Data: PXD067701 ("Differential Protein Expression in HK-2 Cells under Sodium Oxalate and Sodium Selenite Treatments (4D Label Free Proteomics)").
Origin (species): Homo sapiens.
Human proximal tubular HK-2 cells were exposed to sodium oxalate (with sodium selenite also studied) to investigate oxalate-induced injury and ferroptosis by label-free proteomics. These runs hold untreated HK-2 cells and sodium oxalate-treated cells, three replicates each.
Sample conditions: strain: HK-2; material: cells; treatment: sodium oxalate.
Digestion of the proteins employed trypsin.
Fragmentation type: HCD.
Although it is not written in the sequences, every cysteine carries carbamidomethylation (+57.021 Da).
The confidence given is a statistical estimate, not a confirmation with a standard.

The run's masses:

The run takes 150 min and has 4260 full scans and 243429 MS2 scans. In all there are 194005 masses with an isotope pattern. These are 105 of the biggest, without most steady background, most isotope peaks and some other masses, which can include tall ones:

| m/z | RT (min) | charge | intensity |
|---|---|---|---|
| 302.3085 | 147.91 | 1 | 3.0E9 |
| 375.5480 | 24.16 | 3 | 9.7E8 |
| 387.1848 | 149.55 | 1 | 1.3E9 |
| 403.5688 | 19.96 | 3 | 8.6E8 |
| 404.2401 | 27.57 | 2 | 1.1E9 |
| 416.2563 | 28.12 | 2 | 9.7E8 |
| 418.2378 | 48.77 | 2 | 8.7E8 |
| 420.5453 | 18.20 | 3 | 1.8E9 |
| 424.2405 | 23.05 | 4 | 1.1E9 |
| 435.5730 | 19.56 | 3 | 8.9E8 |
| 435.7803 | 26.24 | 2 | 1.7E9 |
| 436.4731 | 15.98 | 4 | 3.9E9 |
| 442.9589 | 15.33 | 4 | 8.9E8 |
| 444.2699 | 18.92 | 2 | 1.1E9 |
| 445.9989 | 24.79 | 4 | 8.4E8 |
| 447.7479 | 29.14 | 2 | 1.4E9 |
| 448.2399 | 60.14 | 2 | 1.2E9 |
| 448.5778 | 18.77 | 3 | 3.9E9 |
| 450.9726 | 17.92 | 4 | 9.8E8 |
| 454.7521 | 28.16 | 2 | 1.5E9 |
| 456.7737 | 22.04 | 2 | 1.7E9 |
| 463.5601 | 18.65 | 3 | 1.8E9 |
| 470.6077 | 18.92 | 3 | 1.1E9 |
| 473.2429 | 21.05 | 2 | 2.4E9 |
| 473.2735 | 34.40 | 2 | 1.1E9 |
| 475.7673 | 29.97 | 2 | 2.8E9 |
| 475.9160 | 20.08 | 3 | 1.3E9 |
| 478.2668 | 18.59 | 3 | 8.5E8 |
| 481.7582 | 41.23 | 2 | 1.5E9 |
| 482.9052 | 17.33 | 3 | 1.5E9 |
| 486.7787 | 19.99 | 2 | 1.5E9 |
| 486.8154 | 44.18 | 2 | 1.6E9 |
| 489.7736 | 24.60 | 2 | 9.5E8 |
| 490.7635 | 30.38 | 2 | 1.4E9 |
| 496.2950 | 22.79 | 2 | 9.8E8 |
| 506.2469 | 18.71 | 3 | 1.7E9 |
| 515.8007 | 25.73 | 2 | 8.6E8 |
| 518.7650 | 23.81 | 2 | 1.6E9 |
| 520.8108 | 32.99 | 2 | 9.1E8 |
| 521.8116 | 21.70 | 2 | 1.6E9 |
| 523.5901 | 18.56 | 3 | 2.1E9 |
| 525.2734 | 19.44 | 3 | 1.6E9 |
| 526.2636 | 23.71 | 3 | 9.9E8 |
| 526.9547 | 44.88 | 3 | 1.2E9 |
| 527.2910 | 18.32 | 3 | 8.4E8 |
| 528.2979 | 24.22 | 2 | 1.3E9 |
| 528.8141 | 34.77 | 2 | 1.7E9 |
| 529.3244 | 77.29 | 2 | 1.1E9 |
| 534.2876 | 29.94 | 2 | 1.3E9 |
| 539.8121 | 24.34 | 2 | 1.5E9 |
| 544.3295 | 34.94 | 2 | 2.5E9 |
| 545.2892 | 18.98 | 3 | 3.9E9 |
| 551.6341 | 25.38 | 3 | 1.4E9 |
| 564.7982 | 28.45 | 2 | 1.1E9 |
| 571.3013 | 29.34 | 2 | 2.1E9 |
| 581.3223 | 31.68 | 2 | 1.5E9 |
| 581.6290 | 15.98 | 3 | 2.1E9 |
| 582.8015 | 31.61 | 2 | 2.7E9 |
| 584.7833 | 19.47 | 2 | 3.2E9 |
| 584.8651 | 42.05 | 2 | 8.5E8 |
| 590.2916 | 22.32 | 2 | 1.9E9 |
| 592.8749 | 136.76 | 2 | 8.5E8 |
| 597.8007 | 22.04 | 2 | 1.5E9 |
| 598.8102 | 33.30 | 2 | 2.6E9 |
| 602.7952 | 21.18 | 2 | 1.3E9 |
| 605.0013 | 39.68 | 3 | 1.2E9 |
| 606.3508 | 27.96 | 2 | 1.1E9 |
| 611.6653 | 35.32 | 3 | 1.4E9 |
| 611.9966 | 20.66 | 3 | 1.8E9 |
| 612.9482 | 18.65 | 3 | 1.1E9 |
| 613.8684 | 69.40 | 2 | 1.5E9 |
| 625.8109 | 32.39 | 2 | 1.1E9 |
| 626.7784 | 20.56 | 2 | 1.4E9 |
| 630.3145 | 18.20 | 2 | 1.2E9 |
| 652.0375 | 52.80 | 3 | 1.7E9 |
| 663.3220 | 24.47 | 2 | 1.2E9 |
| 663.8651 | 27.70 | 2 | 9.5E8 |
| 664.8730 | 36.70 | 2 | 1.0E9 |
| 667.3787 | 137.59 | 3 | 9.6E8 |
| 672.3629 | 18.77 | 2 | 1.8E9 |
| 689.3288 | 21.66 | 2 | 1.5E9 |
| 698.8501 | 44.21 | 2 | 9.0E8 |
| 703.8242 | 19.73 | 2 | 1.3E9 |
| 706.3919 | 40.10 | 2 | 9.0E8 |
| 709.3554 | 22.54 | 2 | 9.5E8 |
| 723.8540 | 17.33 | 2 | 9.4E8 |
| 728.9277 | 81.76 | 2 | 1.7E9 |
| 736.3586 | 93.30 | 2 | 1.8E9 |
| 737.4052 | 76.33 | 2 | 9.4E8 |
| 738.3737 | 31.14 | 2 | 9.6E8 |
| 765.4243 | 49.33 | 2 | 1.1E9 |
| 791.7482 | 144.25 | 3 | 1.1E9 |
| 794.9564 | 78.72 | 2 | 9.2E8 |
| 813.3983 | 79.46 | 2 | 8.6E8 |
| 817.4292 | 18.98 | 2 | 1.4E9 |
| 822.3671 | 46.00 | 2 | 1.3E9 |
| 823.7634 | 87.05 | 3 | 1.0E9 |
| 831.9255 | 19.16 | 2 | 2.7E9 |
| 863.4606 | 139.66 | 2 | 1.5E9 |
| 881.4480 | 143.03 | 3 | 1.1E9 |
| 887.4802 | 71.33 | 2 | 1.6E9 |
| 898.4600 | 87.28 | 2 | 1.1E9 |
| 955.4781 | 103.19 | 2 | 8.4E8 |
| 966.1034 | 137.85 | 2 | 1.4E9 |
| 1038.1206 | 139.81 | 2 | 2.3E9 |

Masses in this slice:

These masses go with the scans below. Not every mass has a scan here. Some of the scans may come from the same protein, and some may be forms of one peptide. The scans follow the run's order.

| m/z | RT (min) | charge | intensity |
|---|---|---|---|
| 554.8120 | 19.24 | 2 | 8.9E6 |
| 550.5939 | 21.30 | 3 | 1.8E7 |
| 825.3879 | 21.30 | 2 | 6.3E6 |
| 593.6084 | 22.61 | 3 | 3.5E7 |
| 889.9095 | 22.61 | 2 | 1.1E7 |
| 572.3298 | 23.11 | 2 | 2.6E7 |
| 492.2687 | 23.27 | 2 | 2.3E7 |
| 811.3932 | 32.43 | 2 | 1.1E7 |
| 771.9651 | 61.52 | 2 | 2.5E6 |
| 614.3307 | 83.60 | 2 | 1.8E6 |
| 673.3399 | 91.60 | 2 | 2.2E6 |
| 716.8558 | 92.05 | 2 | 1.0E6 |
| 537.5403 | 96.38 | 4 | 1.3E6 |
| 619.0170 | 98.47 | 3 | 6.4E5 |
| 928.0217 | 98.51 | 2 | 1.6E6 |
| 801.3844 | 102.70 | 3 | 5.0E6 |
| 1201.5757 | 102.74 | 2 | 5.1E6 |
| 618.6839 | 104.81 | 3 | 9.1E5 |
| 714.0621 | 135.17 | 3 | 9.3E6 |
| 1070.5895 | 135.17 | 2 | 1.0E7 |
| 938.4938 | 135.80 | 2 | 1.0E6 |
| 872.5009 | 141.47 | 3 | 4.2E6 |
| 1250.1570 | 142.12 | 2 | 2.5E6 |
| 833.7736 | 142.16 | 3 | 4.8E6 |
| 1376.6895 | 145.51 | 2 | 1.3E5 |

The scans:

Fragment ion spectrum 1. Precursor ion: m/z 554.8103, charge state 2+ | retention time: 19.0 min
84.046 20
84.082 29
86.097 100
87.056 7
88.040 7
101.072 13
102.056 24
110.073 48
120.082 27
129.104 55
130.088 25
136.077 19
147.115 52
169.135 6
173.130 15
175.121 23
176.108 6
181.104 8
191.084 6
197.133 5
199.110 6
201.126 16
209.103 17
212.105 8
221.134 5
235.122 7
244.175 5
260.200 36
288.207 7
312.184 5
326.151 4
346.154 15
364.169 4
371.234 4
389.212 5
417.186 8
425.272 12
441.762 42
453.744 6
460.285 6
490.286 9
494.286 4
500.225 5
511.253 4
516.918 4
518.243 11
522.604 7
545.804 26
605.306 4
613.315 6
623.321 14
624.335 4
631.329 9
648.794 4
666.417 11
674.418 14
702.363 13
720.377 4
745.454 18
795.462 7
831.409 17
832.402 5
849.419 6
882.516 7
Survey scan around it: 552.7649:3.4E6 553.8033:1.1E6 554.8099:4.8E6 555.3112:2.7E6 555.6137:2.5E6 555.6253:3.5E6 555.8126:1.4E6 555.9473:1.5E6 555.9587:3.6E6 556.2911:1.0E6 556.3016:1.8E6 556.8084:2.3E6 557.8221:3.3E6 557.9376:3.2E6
Peaks accounted for: y1 at 147.115, y2 at 260.200, y4 at 460.285, y6 at 674.418, y7 at 745.454, y8 at 882.516, y8 2+ at 441.762, y9 2+ at 490.286, b3 at 364.169, b7 at 720.377, b8 at 849.419, y1-H2O at 129.104, y1-NH3 at 130.088, y3-H2O at 371.234, b3-H2O at 346.154, b5-H2O at 518.243, b6-H2O at 631.329, b7-H2O at 702.363, b8-H2O at 831.409, a1 at 102.056, a2 at 199.110, prec-H2O 2+ at 545.804, int. PH at 235.122, Imm-E-H2O at 84.046, Imm-K-NH3 at 84.082, Imm-L/I at 86.097, Imm-H at 110.073
Top candidate: EPHATIAEIK
Conf.: 99%

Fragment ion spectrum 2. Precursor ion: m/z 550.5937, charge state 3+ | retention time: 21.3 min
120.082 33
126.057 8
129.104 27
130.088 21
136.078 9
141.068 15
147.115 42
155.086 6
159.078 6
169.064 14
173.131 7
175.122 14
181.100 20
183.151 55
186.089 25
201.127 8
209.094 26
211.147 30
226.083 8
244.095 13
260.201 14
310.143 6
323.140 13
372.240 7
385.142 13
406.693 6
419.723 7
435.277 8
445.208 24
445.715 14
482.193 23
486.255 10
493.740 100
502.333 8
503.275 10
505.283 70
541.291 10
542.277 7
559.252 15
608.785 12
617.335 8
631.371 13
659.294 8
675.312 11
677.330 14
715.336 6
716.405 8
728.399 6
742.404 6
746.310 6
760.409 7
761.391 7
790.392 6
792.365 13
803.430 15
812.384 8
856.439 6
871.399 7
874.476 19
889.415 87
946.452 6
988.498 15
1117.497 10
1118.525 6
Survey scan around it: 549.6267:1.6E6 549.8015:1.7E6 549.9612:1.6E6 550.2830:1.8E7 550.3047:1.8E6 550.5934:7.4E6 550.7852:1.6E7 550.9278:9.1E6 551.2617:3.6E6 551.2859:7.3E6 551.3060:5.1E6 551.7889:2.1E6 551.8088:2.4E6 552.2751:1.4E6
Peaks accounted for: y1 at 147.115, y4 at 503.275, y6 at 675.312, y7 at 812.384, y7 2+ at 406.693, y10 at 1117.497, y10 2+ at 559.252, y11 2+ at 608.785, y12 2+ at 659.294, b2 at 186.089, y1-H2O at 129.104, y1-NH3 at 130.088, b2-NH3 at 169.064, Imm-F at 120.082
Top candidate: ANFTVSSMHGDMPQK
Conf.: 99%

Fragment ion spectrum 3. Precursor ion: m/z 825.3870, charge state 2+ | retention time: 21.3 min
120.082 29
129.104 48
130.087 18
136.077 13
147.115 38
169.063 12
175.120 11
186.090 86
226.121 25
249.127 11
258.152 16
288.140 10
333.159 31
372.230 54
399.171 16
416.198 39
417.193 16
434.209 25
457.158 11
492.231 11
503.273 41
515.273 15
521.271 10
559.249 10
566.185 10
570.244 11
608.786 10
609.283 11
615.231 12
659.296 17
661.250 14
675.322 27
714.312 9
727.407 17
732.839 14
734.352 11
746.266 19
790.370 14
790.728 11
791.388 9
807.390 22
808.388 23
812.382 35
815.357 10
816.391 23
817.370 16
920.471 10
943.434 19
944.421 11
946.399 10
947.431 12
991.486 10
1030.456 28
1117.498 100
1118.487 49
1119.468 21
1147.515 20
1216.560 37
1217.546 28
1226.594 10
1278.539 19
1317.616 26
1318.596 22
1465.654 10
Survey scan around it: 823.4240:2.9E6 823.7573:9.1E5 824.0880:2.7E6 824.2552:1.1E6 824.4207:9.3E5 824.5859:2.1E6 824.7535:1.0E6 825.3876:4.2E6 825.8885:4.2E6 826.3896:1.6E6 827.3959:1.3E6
The same neutral mass as scan 2, in a different charge state and at about the same time. Recurring here: scan 2's b2, y1, y4, y6, y7, y10, y10 2+ and y11 2+.
Peaks accounted for: y1 at 147.115, y3 at 372.230, y4 at 503.273, y6 at 675.322, y7 at 812.382, y8 at 943.434, y9 at 1030.456, y10 at 1117.498, y10 2+ at 559.249, y11 at 1216.560, y11 2+ at 608.786, y12 at 1317.616, y13 2+ at 732.839, b2 at 186.090, b3 at 333.159, b4 at 434.209, b12 at 1278.539, y1-H2O at 129.104, y1-NH3 at 130.087, y2-NH3 at 258.152, b2-NH3 at 169.063, b4-H2O at 416.198, b5-H2O at 515.273, int. PQ at 226.121, int. FT at 249.127, Imm-F at 120.082, y11 2+ 13C at 609.283
Top candidate: ANFTVSSMHGDMPQK
Conf.: 99%

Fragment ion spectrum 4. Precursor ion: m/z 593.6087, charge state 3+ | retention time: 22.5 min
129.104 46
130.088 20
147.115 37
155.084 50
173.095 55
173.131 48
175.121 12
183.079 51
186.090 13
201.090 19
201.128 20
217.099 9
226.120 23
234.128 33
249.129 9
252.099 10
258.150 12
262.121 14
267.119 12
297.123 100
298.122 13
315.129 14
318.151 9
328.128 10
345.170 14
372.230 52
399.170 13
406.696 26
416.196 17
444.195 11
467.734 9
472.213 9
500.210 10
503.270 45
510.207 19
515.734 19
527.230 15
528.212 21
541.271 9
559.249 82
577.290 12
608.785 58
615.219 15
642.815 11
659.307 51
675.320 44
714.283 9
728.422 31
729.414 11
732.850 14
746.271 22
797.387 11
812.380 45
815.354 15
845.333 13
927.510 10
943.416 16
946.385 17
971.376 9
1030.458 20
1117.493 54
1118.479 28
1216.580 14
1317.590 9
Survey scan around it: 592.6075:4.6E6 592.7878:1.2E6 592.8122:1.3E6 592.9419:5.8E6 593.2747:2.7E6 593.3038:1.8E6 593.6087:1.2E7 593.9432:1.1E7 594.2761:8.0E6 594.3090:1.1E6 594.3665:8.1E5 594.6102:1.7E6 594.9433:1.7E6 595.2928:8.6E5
Relative to scan 3, the neutral mass is about 129.04 Da heavier. The peaks in common include scan 3's y8, y9, y10, y10 2+, y11, y11 2+, y12 and y13 2+. Moved by the same mass: scan 3's b2 to 315.129 (b3 here).
Peaks accounted for: y1 at 147.115, y3 at 372.230, y4 at 503.270, y6 at 675.320, y7 at 812.380, y7 2+ at 406.696, y8 at 943.416, y8 2+ at 472.213, y9 at 1030.458, y9 2+ at 515.734, y10 at 1117.493, y10 2+ at 559.249, y11 at 1216.580, y11 2+ at 608.785, y12 at 1317.590, y12 2+ at 659.307, y13 2+ at 732.850, b2 at 201.090, b3 at 315.129, y1-H2O at 129.104, y1-NH3 at 130.088, y2-NH3 at 258.150, b2-H2O at 183.079, b3-H2O at 297.123, b4-H2O at 444.195, a2 at 173.095, int. TV-CO at 173.131, int. AN at 186.090, int. TV at 201.128, int. PQ at 226.120, int. NF-CO at 234.128, int. FT at 249.129, int. NF at 262.121
Top candidate: EANFTVSSMHGDMPQK
Conf.: 99%

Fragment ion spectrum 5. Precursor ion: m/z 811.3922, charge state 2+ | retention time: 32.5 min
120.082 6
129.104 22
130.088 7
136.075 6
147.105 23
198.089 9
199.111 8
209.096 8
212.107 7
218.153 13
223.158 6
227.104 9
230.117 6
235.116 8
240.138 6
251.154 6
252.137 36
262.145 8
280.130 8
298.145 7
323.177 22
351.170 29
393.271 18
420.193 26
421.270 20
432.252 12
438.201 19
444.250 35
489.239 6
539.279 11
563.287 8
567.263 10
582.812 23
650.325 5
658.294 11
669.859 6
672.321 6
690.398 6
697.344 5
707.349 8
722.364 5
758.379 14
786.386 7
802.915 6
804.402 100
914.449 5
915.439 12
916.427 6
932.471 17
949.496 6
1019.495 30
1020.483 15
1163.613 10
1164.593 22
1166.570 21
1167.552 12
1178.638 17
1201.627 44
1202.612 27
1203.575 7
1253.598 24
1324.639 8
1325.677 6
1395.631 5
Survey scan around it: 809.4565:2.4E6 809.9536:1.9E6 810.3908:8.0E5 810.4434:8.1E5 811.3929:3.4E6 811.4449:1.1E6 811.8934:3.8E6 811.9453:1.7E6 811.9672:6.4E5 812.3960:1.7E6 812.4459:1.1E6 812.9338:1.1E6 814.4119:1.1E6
Peaks accounted for: y2 at 262.145, y4 at 432.252, y5 at 563.287, y6 at 650.325, y7 at 707.349, y8 at 804.402, y9 at 932.471, y10 at 1019.495, y11 at 1166.570, y12 at 1253.598, y13 at 1324.639, b2 at 227.104, b3 at 298.145, y1-H2O at 129.104, y1-NH3 at 130.088, y8-H2O at 786.386, y9-H2O at 914.449, y9-NH3 at 915.439, b2-H2O at 209.096, b3-H2O at 280.130, b4-H2O at 351.170, b5-H2O at 438.201, a2 at 199.111, int. AAS-H2O at 212.107, int. AAS at 230.117, int. PAA at 240.138, Imm-F at 120.082
Top candidate: EPAASFSQPGSMGLDK
Conf.: 99%

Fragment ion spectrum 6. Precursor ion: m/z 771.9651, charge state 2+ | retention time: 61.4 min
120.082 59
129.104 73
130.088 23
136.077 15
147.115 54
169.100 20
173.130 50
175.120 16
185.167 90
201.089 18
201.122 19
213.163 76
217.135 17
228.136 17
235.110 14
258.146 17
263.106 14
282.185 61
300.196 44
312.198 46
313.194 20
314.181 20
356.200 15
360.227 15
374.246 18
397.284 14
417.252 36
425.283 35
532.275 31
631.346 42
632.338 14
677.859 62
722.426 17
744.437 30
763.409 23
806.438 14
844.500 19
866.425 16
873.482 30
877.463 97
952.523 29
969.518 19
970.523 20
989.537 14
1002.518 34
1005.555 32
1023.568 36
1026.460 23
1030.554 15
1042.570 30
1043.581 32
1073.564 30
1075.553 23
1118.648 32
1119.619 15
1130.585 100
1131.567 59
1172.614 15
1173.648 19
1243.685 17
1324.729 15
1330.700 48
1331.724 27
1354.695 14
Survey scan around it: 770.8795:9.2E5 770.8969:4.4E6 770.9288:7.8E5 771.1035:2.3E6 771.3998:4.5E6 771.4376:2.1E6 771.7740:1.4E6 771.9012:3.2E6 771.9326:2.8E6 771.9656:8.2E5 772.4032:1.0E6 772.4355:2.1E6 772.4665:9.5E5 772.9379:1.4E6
Peaks accounted for: y1 at 175.120, y8 at 877.463, y9 at 1005.555, y10 at 1118.648, b3 at 312.198, b4 at 425.283, a4 at 397.284, Imm-F at 120.082
Top candidate: TPLILKPFGNSISR
Conf.: 80%
Lower-ranked matches: none of these - 20%

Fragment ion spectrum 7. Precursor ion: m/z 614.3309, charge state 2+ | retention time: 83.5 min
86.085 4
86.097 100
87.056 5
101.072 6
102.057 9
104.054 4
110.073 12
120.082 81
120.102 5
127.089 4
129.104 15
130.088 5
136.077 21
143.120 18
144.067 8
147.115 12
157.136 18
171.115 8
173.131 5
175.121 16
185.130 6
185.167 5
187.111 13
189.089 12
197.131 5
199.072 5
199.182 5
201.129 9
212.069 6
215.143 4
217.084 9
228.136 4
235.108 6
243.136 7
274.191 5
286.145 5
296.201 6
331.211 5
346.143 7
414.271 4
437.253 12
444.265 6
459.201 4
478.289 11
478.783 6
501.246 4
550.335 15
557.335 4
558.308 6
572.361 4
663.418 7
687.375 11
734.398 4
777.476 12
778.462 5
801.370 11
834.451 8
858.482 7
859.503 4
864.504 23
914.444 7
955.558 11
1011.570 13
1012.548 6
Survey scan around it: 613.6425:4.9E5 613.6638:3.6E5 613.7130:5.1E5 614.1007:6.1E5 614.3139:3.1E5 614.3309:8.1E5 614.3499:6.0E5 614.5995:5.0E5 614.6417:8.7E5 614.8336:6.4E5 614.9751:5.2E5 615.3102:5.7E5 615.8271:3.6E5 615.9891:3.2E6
Peaks accounted for: y1 at 175.121, y2 at 274.191, y3 at 437.253, y4 at 550.335, y5 at 663.418, y6 at 777.476, y7 at 864.504, y8 at 1011.570, b2 at 217.084, b2-H2O at 199.072, b3-H2O at 346.143, a2 at 189.089, int. NL at 228.136, int. FS at 235.108, Imm-L/I at 86.097, Imm-N at 87.056, Imm-F at 120.082, Imm-Y at 136.077
Top candidate: DTFSNLLYVR
Conf.: 99%

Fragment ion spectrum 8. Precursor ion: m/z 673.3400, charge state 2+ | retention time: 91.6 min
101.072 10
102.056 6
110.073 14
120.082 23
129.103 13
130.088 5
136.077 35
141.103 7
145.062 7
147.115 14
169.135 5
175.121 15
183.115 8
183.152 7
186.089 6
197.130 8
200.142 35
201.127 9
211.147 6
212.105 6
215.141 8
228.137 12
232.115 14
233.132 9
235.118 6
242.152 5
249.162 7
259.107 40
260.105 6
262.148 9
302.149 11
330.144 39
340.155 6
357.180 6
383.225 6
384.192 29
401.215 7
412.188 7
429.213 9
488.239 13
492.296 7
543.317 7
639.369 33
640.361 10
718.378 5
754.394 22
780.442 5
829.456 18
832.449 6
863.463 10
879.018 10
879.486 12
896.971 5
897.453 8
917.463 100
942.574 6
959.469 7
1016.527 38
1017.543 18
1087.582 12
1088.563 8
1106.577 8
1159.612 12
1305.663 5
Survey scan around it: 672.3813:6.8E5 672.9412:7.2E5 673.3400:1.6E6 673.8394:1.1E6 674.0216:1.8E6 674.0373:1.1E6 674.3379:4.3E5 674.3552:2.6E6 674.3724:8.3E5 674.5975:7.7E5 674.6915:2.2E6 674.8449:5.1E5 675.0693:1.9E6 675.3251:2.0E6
Peaks accounted for: y1 at 175.121, y4 at 492.296, y5 at 639.369, y6 at 754.394, y7 at 917.463, y8 at 1016.527, y9 at 1087.582, b2 at 145.062, b3 at 259.107, b4 at 330.144, b5 at 429.213, b5-NH3 at 412.188, a4 at 302.149, a5 at 401.215, int. NA at 186.089, Imm-F at 120.082, Imm-Y at 136.077
Top candidate: SGNAVYDFFIGR
Conf.: 99%

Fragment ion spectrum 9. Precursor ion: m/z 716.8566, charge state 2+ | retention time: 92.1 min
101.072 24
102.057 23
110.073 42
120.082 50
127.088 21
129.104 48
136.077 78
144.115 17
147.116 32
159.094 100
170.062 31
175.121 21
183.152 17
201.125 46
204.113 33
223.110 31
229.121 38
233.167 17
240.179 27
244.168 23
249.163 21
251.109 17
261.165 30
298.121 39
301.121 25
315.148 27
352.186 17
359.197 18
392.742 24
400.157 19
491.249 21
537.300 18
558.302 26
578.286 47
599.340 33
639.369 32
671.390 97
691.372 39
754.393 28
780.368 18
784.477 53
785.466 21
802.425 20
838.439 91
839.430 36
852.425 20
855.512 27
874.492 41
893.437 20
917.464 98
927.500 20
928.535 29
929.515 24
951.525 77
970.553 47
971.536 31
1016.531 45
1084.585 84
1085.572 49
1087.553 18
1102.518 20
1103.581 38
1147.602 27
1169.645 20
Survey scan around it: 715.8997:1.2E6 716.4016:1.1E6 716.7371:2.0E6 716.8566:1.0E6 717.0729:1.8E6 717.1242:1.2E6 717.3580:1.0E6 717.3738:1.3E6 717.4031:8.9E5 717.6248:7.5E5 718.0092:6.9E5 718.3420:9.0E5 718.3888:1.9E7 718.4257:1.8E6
Against scan 8, this peptide measures about 87.03 Da heavier. Shared peaks include scan 8's y1, y5, y6, y7 and y8.
Peaks accounted for: y1 at 175.121, y5 at 639.369, y6 at 754.393, y7 at 917.464, y8 at 1016.531, Imm-F at 120.082, Imm-Y at 136.077
Top candidate: SSGNAVYDFFIGR
Conf.: 95%

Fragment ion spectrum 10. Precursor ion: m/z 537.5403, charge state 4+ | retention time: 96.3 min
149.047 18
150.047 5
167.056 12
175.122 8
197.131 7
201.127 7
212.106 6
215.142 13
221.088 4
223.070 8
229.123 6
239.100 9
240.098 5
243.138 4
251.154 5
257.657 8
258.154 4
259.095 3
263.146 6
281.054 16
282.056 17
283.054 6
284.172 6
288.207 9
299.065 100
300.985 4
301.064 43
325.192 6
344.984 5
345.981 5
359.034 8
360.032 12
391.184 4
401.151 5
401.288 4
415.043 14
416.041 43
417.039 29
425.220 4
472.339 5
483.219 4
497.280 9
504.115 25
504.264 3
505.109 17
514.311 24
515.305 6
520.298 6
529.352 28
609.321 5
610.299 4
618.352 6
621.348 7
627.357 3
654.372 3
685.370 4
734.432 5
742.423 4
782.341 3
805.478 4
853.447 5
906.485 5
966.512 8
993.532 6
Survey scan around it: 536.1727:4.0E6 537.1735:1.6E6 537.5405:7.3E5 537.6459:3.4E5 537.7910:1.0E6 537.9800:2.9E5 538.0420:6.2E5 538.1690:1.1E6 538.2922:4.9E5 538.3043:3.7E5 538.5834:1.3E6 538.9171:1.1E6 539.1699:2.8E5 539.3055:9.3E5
Peaks accounted for: y2 at 284.172, y4 at 520.298, y5 at 621.348, y6 at 734.432, y7 at 805.478, y9 at 993.532, y9 2+ at 497.280, y11 2+ at 618.352, b8-NH3 at 782.341
Top candidate: DGNNLLDGLELSTAITHVHK
Conf.: 90%

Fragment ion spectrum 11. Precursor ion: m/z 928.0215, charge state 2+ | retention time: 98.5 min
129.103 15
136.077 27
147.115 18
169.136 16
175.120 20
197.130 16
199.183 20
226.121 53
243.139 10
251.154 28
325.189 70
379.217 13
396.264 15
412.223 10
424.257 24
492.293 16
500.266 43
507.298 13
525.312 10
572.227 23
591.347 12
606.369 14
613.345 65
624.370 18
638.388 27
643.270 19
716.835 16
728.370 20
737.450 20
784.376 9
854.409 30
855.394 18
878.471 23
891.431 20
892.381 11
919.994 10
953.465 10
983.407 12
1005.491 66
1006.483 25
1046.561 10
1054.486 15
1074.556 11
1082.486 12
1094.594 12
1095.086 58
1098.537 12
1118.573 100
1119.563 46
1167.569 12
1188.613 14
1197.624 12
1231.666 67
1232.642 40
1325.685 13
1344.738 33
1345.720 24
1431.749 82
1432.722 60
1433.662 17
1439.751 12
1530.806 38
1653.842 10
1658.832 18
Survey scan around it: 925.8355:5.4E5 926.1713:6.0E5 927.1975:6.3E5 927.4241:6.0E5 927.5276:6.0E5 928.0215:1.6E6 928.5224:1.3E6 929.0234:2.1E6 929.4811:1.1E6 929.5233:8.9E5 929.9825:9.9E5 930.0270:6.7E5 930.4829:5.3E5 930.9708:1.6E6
Peaks accounted for: y1 at 175.120, y4 at 500.266, y5 at 613.345, y6 at 728.370, y7 at 891.431, y8 at 1005.491, y9 at 1118.573, y10 at 1231.666, y11 at 1344.738, y12 at 1431.749, y13 at 1530.806, y15 2+ at 878.471, b2 at 197.130, b3 at 325.189, b4 at 424.257, b6 at 624.370, b7 at 737.450, b6-H2O at 606.369, a2 at 169.136, a4 at 396.264, int. PQ at 226.121, int. PQVS at 412.223, int. PQVSLI at 638.388, Imm-Y at 136.077
Top candidate: VPQVSLIINYDLPNNR
Conf.: 99%

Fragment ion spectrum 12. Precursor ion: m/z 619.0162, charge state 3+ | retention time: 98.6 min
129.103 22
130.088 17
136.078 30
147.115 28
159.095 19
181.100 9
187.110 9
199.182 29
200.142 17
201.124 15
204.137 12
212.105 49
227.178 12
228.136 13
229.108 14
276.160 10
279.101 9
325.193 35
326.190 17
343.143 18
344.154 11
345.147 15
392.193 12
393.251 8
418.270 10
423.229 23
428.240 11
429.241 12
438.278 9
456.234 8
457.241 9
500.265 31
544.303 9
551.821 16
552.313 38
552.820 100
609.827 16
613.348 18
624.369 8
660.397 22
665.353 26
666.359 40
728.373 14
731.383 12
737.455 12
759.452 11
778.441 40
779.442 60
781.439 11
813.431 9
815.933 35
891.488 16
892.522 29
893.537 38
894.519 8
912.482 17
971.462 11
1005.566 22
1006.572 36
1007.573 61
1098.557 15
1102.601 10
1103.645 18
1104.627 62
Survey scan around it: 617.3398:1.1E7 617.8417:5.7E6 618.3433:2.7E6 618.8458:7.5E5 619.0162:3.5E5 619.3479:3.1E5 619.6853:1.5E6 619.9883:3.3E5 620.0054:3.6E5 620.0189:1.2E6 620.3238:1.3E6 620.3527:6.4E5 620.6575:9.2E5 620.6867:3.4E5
Same neutral mass as scan 11, at another charge and at about the same time. The peaks in common include scan 11's b3, b6, b7, y4, y5 and y6.
Peaks accounted for: y4 at 500.265, y5 at 613.348, y6 at 728.373, b3 at 325.193, b6 at 624.369, b7 at 737.455, Imm-Y at 136.078
Top candidate: VPQVSLIINYDLPNNR
Conf.: 75%
Lower-ranked matches: none of these - 25%

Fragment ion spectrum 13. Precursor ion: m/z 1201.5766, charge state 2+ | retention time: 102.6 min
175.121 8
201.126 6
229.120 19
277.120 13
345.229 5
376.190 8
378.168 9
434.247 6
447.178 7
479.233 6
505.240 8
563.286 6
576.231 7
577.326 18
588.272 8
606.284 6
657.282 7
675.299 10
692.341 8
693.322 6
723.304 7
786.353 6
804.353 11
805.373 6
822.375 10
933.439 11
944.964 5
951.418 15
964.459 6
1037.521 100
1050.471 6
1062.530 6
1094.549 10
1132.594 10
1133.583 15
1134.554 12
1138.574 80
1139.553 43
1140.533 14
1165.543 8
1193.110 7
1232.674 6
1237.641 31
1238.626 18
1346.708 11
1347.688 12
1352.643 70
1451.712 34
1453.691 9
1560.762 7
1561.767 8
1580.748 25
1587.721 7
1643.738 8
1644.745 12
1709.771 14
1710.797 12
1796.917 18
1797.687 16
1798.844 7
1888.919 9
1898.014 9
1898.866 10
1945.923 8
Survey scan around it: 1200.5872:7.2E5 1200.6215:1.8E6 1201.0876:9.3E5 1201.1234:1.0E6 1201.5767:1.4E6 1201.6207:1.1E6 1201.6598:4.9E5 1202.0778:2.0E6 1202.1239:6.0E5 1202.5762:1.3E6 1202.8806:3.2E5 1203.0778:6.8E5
Peaks accounted for: y1 at 175.121, y3 at 345.229, y5 at 577.326, y6 at 692.341, y9 at 1037.521, y10 at 1138.574, y11 at 1237.641, y12 at 1352.643, y13 at 1451.712, b2 at 229.120, b3 at 376.190, b4 at 505.240, b5 at 606.284, b6 at 693.322, b8 at 951.418, b9 at 1050.471, b15 at 1710.797, y7-NH3 at 822.375, b5-H2O at 588.272, b6-H2O at 675.299, b7-H2O at 804.353, a2 at 201.126, int. EF at 277.120, int. FET at 378.168, int. ETSE at 447.178
Top candidate: VEFETSEEVDVTPTFDTMGLR
Conf.: 99%

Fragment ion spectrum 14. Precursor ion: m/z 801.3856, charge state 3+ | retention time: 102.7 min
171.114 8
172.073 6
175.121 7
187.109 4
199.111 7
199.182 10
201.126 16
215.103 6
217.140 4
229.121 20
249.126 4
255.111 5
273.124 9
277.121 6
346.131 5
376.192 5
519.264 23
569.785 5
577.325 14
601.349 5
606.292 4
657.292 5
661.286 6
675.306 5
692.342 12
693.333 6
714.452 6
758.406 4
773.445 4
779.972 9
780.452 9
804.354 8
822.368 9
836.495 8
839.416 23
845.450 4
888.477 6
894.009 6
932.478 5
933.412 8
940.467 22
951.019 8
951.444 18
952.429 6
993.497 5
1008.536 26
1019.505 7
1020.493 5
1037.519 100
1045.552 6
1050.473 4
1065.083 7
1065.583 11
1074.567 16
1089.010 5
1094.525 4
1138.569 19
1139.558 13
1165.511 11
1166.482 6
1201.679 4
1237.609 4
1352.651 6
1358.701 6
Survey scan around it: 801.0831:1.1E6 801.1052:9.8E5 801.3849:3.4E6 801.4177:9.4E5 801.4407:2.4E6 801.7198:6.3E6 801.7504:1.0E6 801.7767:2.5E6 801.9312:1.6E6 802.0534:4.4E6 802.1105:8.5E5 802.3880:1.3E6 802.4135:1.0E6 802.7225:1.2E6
The same neutral mass as scan 13, in a different charge state and at about the same time. Shared peaks include that scan's b2, b3, b9, y1, y5, y6, y9 and y10.
Peaks accounted for: y1 at 175.121, y5 at 577.325, y6 at 692.342, y7 at 839.416, y8 at 940.467, y9 at 1037.519, y9 2+ at 519.264, y10 at 1138.569, y10 2+ at 569.785, b2 at 229.121, b3 at 376.192, b7 at 822.368, b9 at 1050.473, b10 at 1165.511, y9-H2O at 1019.505, y9-NH3 at 1020.493, b6-H2O at 675.306, b7-H2O at 804.354, a2 at 201.126, int. GL at 171.114, int. TP at 199.111, int. TF at 249.126, int. EF at 277.121, int. SEE at 346.131
Top candidate: VEFETSEEVDVTPTFDTMGLR
Conf.: 99%

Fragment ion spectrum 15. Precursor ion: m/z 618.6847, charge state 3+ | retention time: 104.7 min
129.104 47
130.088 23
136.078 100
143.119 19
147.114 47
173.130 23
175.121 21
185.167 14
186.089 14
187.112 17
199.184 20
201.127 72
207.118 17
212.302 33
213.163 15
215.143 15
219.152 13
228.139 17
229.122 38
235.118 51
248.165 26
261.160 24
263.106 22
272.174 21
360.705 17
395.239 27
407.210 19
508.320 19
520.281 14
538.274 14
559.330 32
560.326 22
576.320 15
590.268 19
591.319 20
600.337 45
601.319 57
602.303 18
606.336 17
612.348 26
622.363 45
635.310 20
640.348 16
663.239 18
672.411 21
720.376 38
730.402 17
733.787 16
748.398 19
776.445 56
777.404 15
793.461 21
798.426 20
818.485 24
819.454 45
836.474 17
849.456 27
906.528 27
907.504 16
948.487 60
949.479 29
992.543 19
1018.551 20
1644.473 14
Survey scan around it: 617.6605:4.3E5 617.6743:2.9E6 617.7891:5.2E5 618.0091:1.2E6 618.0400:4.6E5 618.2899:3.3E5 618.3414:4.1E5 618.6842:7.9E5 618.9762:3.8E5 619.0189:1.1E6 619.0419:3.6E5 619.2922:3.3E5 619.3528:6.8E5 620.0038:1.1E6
Peaks accounted for: y1 at 147.114, y2 at 248.165, y3 at 395.239, y4 at 508.320, y5 at 622.363, y6 at 793.461, y7 at 906.528, b2 at 229.122, b6 at 635.310, b7 at 748.398, b8 at 819.454, b9 at 948.487, b13 2+ at 730.402, y1-H2O at 129.104, y1-NH3 at 130.088, y6-NH3 at 776.445, y8-NH3 at 1018.551, a2 at 201.127, int. PHAT at 407.210
Top candidate: VEPHATIAEIK[+43.0058]NLFTK
Conf.: 90%

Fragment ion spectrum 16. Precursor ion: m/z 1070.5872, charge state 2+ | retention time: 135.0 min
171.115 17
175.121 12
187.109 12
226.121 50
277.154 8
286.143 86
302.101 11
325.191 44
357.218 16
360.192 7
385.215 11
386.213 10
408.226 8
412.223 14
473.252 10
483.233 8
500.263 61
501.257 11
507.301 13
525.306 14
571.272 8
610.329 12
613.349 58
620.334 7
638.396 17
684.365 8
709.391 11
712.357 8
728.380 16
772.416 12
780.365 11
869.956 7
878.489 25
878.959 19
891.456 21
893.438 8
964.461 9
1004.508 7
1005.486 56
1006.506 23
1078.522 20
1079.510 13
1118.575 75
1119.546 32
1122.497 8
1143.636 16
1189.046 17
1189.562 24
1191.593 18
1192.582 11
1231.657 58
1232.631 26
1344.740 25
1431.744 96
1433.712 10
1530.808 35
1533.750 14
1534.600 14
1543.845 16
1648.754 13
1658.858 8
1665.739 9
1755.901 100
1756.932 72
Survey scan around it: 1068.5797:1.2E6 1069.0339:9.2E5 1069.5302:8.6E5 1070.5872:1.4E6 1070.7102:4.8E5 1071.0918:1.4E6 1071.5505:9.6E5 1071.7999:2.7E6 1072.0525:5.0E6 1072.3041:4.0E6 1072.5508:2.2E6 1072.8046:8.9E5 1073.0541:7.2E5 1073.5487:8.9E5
Compared with scan 11, the neutral mass is about 285.13 Da heavier. Recurring here: that scan's y4, y5, y6, y8, y9, y10, y11 and y15 2+. Moved by the same mass: scan 11's b3 to 610.329 (b6 here), b4 to 709.391 (b7 here).
Peaks accounted for: y1 at 175.121, y4 at 500.263, y5 at 613.349, y6 at 728.380, y7 at 891.456, y8 at 1005.486, y9 at 1118.575, y10 at 1231.657, y11 at 1344.740, y15 2+ at 878.489, b2 at 171.115, b3 at 286.143, b4 at 385.215, b6 at 610.329, b7 at 709.391, y4-NH3 at 483.233, y15-NH3 2+ at 869.956, a4 at 357.218, int. VS at 187.109, int. PQ at 226.121, int. VPQ at 325.191, int. PQVS at 412.223, int. PQVSL at 525.306, int. PQVSLI at 638.396
Top candidate: GLDVPQVSLIINYDLPNNR
Conf.: 99%

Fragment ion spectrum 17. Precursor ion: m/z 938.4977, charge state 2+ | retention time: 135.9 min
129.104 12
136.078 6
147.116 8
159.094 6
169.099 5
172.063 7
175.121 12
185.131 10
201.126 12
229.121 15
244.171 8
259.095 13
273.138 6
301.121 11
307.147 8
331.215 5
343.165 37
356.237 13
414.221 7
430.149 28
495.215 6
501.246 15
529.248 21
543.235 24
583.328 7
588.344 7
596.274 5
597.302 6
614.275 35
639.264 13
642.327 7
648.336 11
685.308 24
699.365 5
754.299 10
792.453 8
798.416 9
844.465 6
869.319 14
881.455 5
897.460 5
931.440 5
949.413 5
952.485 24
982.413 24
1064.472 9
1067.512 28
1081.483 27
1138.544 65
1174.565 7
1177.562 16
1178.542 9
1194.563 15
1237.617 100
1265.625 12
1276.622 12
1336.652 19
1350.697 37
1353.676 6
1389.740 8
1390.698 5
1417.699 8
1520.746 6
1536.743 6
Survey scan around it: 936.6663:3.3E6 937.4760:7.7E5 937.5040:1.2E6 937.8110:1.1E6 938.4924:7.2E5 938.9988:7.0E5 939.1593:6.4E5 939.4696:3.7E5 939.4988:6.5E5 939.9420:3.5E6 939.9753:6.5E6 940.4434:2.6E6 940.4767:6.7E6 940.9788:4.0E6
Peaks accounted for: y1 at 147.116, y9 at 1064.472, y10 at 1177.562, y11 at 1276.622, y13 at 1520.746, b2 at 185.131, b3 at 356.237, y1-H2O at 129.104, y8-H2O at 931.440, b5-NH3 at 583.328, b12-H2O at 1353.676
Top candidate: AIK[+43.0058]MLVLDEADEMLNK
Conf.: 40%
Lower-ranked matches: none of these - 60%

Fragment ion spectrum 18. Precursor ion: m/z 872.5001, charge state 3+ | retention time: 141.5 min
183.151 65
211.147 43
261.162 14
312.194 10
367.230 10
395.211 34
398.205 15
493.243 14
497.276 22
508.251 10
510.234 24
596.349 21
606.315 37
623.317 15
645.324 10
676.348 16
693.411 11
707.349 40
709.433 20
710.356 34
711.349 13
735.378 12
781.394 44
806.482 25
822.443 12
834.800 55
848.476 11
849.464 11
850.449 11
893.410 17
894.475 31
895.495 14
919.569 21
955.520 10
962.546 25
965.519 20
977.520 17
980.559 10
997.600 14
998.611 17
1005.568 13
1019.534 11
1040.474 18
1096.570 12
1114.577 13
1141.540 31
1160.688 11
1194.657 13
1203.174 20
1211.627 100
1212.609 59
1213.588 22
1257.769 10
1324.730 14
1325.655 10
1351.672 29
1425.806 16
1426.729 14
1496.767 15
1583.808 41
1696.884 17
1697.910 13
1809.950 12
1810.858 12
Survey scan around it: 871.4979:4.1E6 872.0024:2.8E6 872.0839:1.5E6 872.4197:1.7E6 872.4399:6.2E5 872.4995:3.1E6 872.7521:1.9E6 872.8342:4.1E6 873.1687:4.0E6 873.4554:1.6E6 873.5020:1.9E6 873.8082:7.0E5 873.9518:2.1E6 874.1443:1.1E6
Peaks accounted for: y2 at 261.162, y4 at 493.243, y6 at 735.378, y7 at 848.476, y8 at 977.520, y9 at 1114.577, y10 at 1211.627, y10 2+ at 606.315, y11 at 1324.730, y13 at 1496.767, y14 at 1583.808, y15 at 1696.884, y16 at 1809.950, y22 2+ at 1203.174, y23 3+ at 834.800, b2 at 211.147, b8 at 806.482, b9 at 919.569, b19 2+ at 997.600, y9-H2O at 1096.570, y22-NH3 2+ at 1194.657, a2 at 183.151, int. TLP at 312.194, int. PATQ at 398.205, int. PATQV at 497.276, int. PATQVV at 596.349
Top candidate: LPPATQVVLISATLPHEILEMTNK
Conf.: 90%

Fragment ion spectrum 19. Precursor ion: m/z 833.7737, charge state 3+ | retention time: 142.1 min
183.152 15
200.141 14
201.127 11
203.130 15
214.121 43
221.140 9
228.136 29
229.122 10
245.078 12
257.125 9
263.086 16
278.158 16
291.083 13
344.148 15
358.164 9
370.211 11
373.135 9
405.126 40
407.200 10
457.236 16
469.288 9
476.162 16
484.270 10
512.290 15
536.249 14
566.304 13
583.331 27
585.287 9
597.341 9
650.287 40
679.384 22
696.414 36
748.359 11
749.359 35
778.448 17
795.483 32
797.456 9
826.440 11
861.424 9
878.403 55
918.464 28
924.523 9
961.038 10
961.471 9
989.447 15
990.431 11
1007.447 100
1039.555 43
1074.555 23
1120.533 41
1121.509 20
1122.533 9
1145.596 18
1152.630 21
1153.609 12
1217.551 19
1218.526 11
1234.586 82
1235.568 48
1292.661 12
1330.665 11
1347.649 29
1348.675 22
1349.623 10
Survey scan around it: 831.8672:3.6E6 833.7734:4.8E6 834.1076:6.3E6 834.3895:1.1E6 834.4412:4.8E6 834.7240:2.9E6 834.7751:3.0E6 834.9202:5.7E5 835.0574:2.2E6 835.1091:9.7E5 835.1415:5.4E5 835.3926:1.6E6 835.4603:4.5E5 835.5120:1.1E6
Peaks accounted for: y2 at 278.158, y3 at 407.200, y4 at 536.249, y5 at 650.287, y6 at 749.359, y7 at 878.403, y8 at 1007.447, y9 at 1120.533, y10 at 1234.586, y11 at 1347.649, b2 at 214.121, b5 at 512.290, b6 at 583.331, b7 at 696.414, b8 at 795.483, b9 at 924.523, b10 at 1039.555, b11 at 1152.630, y8-H2O at 989.447, y8-NH3 at 990.431, y10-NH3 at 1217.551, b6-NH3 at 566.304, b7-NH3 at 679.384, b8-NH3 at 778.448, int. NI-CO at 200.141, int. VE-CO at 201.127, int. NI at 228.136, int. VE at 229.122, int. ED at 245.078, int. NAA at 257.125, int. VED at 344.148, int. EDI at 358.164, int. INAA at 370.211, int. LVED at 457.236
Top candidate: VNINAALVEDIINLEEVNEEMK
Conf.: 99%

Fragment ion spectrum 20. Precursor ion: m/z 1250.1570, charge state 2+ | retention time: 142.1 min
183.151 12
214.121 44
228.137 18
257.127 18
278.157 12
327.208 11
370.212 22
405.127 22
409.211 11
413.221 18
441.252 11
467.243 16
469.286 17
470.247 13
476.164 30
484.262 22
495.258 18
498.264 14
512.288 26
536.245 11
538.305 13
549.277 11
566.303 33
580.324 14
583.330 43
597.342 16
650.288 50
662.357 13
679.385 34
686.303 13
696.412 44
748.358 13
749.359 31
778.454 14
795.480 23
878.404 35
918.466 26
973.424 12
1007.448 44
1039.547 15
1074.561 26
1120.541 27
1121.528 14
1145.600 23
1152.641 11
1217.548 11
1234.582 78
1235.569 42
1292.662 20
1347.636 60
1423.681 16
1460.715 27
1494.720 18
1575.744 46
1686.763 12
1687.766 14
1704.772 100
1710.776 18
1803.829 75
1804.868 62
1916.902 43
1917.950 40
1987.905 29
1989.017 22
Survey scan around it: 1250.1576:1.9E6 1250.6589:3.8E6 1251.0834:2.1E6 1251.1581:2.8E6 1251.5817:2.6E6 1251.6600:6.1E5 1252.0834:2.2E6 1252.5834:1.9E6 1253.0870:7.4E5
The same neutral mass as scan 19, in a different charge state and at about the same time. Shared peaks include scan 19's y2, y4, y5, y6, y7, y8, y9 and y10.
Peaks accounted for: y2 at 278.157, y4 at 536.245, y5 at 650.288, y6 at 749.359, y7 at 878.404, y8 at 1007.448, y9 at 1120.541, y10 at 1234.582, b2 at 214.121, b3 at 327.208, b4 at 441.252, b5 at 512.288, b6 at 583.330, b7 at 696.412, b8 at 795.480, b10 at 1039.547, b11 at 1152.641, y10-NH3 at 1217.548, b5-NH3 at 495.258, b6-NH3 at 566.303, b7-NH3 at 679.385, b8-NH3 at 778.454, int. NI at 228.137, int. NAA at 257.127, int. INAA at 370.212, int. NINA at 413.221
Top candidate: VNINAALVEDIINLEEVNEEMK
Conf.: 99%

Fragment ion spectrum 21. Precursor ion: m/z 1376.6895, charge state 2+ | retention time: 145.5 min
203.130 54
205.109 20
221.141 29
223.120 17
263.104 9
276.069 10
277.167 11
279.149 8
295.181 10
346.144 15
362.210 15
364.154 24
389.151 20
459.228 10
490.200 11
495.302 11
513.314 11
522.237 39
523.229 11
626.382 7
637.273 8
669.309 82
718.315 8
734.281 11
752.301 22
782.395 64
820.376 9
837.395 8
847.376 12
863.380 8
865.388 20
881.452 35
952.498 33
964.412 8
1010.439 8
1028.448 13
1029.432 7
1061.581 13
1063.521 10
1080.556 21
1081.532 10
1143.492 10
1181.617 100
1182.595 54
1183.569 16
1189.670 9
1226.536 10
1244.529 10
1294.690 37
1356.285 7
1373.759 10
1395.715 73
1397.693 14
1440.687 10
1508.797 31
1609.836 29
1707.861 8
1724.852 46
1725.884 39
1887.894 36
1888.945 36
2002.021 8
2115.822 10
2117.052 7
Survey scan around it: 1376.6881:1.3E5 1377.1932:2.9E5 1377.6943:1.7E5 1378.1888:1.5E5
Peaks accounted for: y3 at 362.210, y4 at 522.237, y5 at 669.309, y6 at 782.395, y7 at 881.452, y8 at 952.498, y9 at 1080.556, y10 at 1181.617, y11 at 1294.690, y12 at 1395.715, y13 at 1508.797, y14 at 1609.836, b2 at 263.104, b3 at 364.154, b5 at 637.273, b6 at 752.301, b7 at 865.388, b8 at 1028.448, b9 at 1143.492, b10 at 1244.529, y9-NH3 at 1063.521, y15-NH3 at 1707.861, b3-H2O at 346.144, b4-H2O at 459.228, b6-H2O at 734.281, b7-H2O at 847.376, b8-H2O at 1010.439, b10-H2O at 1226.536, int. CD at 276.069, int. LCD at 389.151, int. DTLC at 490.200
Top candidate: FDTLCDLYDTLTITQAVIFCNTK
Conf.: 99%

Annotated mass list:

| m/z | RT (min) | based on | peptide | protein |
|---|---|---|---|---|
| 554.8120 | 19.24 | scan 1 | EPHATIAEIK | TECR |
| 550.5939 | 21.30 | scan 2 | ANFTVSSMHGDMPQK | EIF4A3 |
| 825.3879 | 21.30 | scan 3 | ANFTVSSMHGDMPQK | EIF4A3 |
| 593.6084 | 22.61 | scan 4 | EANFTVSSMHGDMPQK | EIF4A3 |
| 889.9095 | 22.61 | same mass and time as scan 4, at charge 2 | EANFTVSSMHGDMPQK | EIF4A3 |
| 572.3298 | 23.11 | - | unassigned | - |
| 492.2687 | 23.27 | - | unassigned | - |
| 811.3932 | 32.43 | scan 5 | EPAASFSQPGSMGLDK | MCFD2 |
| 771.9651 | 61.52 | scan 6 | TPLILKPFGNSISR (uncertain) | LBR, if the peptide is right |
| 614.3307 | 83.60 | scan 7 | DTFSNLLYVR | CDC23 |
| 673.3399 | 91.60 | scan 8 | SGNAVYDFFIGR | LBR |
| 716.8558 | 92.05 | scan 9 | SSGNAVYDFFIGR | LBR |
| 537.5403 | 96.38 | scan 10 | DGNNLLDGLELSTAITHVHK | MCFD2 |
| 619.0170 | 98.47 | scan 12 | VPQVSLIINYDLPNNR (uncertain) | EIF4A3, if the peptide is right |
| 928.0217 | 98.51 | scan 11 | VPQVSLIINYDLPNNR | EIF4A3 |
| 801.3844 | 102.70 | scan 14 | VEFETSEEVDVTPTFDTMGLR | EIF4A3 |
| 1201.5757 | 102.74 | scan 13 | VEFETSEEVDVTPTFDTMGLR | EIF4A3 |
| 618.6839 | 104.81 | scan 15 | VEPHATIAEIK[+43.0058]NLFTK | TECR |
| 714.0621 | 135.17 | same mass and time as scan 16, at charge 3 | GLDVPQVSLIINYDLPNNR | EIF4A3 |
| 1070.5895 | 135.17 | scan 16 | GLDVPQVSLIINYDLPNNR | EIF4A3 |
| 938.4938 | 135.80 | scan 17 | AIK[+43.0058]MLVLDEADEMLNK (only a guess) | EIF4A3, if the peptide is right |
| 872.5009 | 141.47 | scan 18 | LPPATQVVLISATLPHEILEMTNK | EIF4A3 |
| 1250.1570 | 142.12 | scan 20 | VNINAALVEDIINLEEVNEEMK | MRRF |
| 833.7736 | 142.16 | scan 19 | VNINAALVEDIINLEEVNEEMK | MRRF |
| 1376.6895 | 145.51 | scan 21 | FDTLCDLYDTLTITQAVIFCNTK | EIF4A3 |

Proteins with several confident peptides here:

- Scans 1 and 15: 2 peptides of Very-long-chain enoyl-CoA reductase (TECR, Q9NZ01). These scans cover residues 23-38 of its 308 residues.
- Scans 2, 3, 4, 11, 13, 14, 16, 18 and 21: 7 peptides of Eukaryotic initiation factor 4A-III (EIF4A3, P38919). These scans cover residues 26-46, 208-231, 265-287, 299-314 and 340-358 of its 411 residues. Scans 12 and 17 may belong here too.
- Scans 5 and 10: 2 peptides of Multiple coagulation factor deficiency protein 2 (MCFD2, Q8NI22). These scans cover residues 28-43 and 83-102 of its 146 residues.
- Scans 8 and 9: 2 peptides of Delta(14)-sterol reductase LBR (LBR, Q14739). These scans cover residues 360-372 of its 615 residues. Scan 6 may belong here too.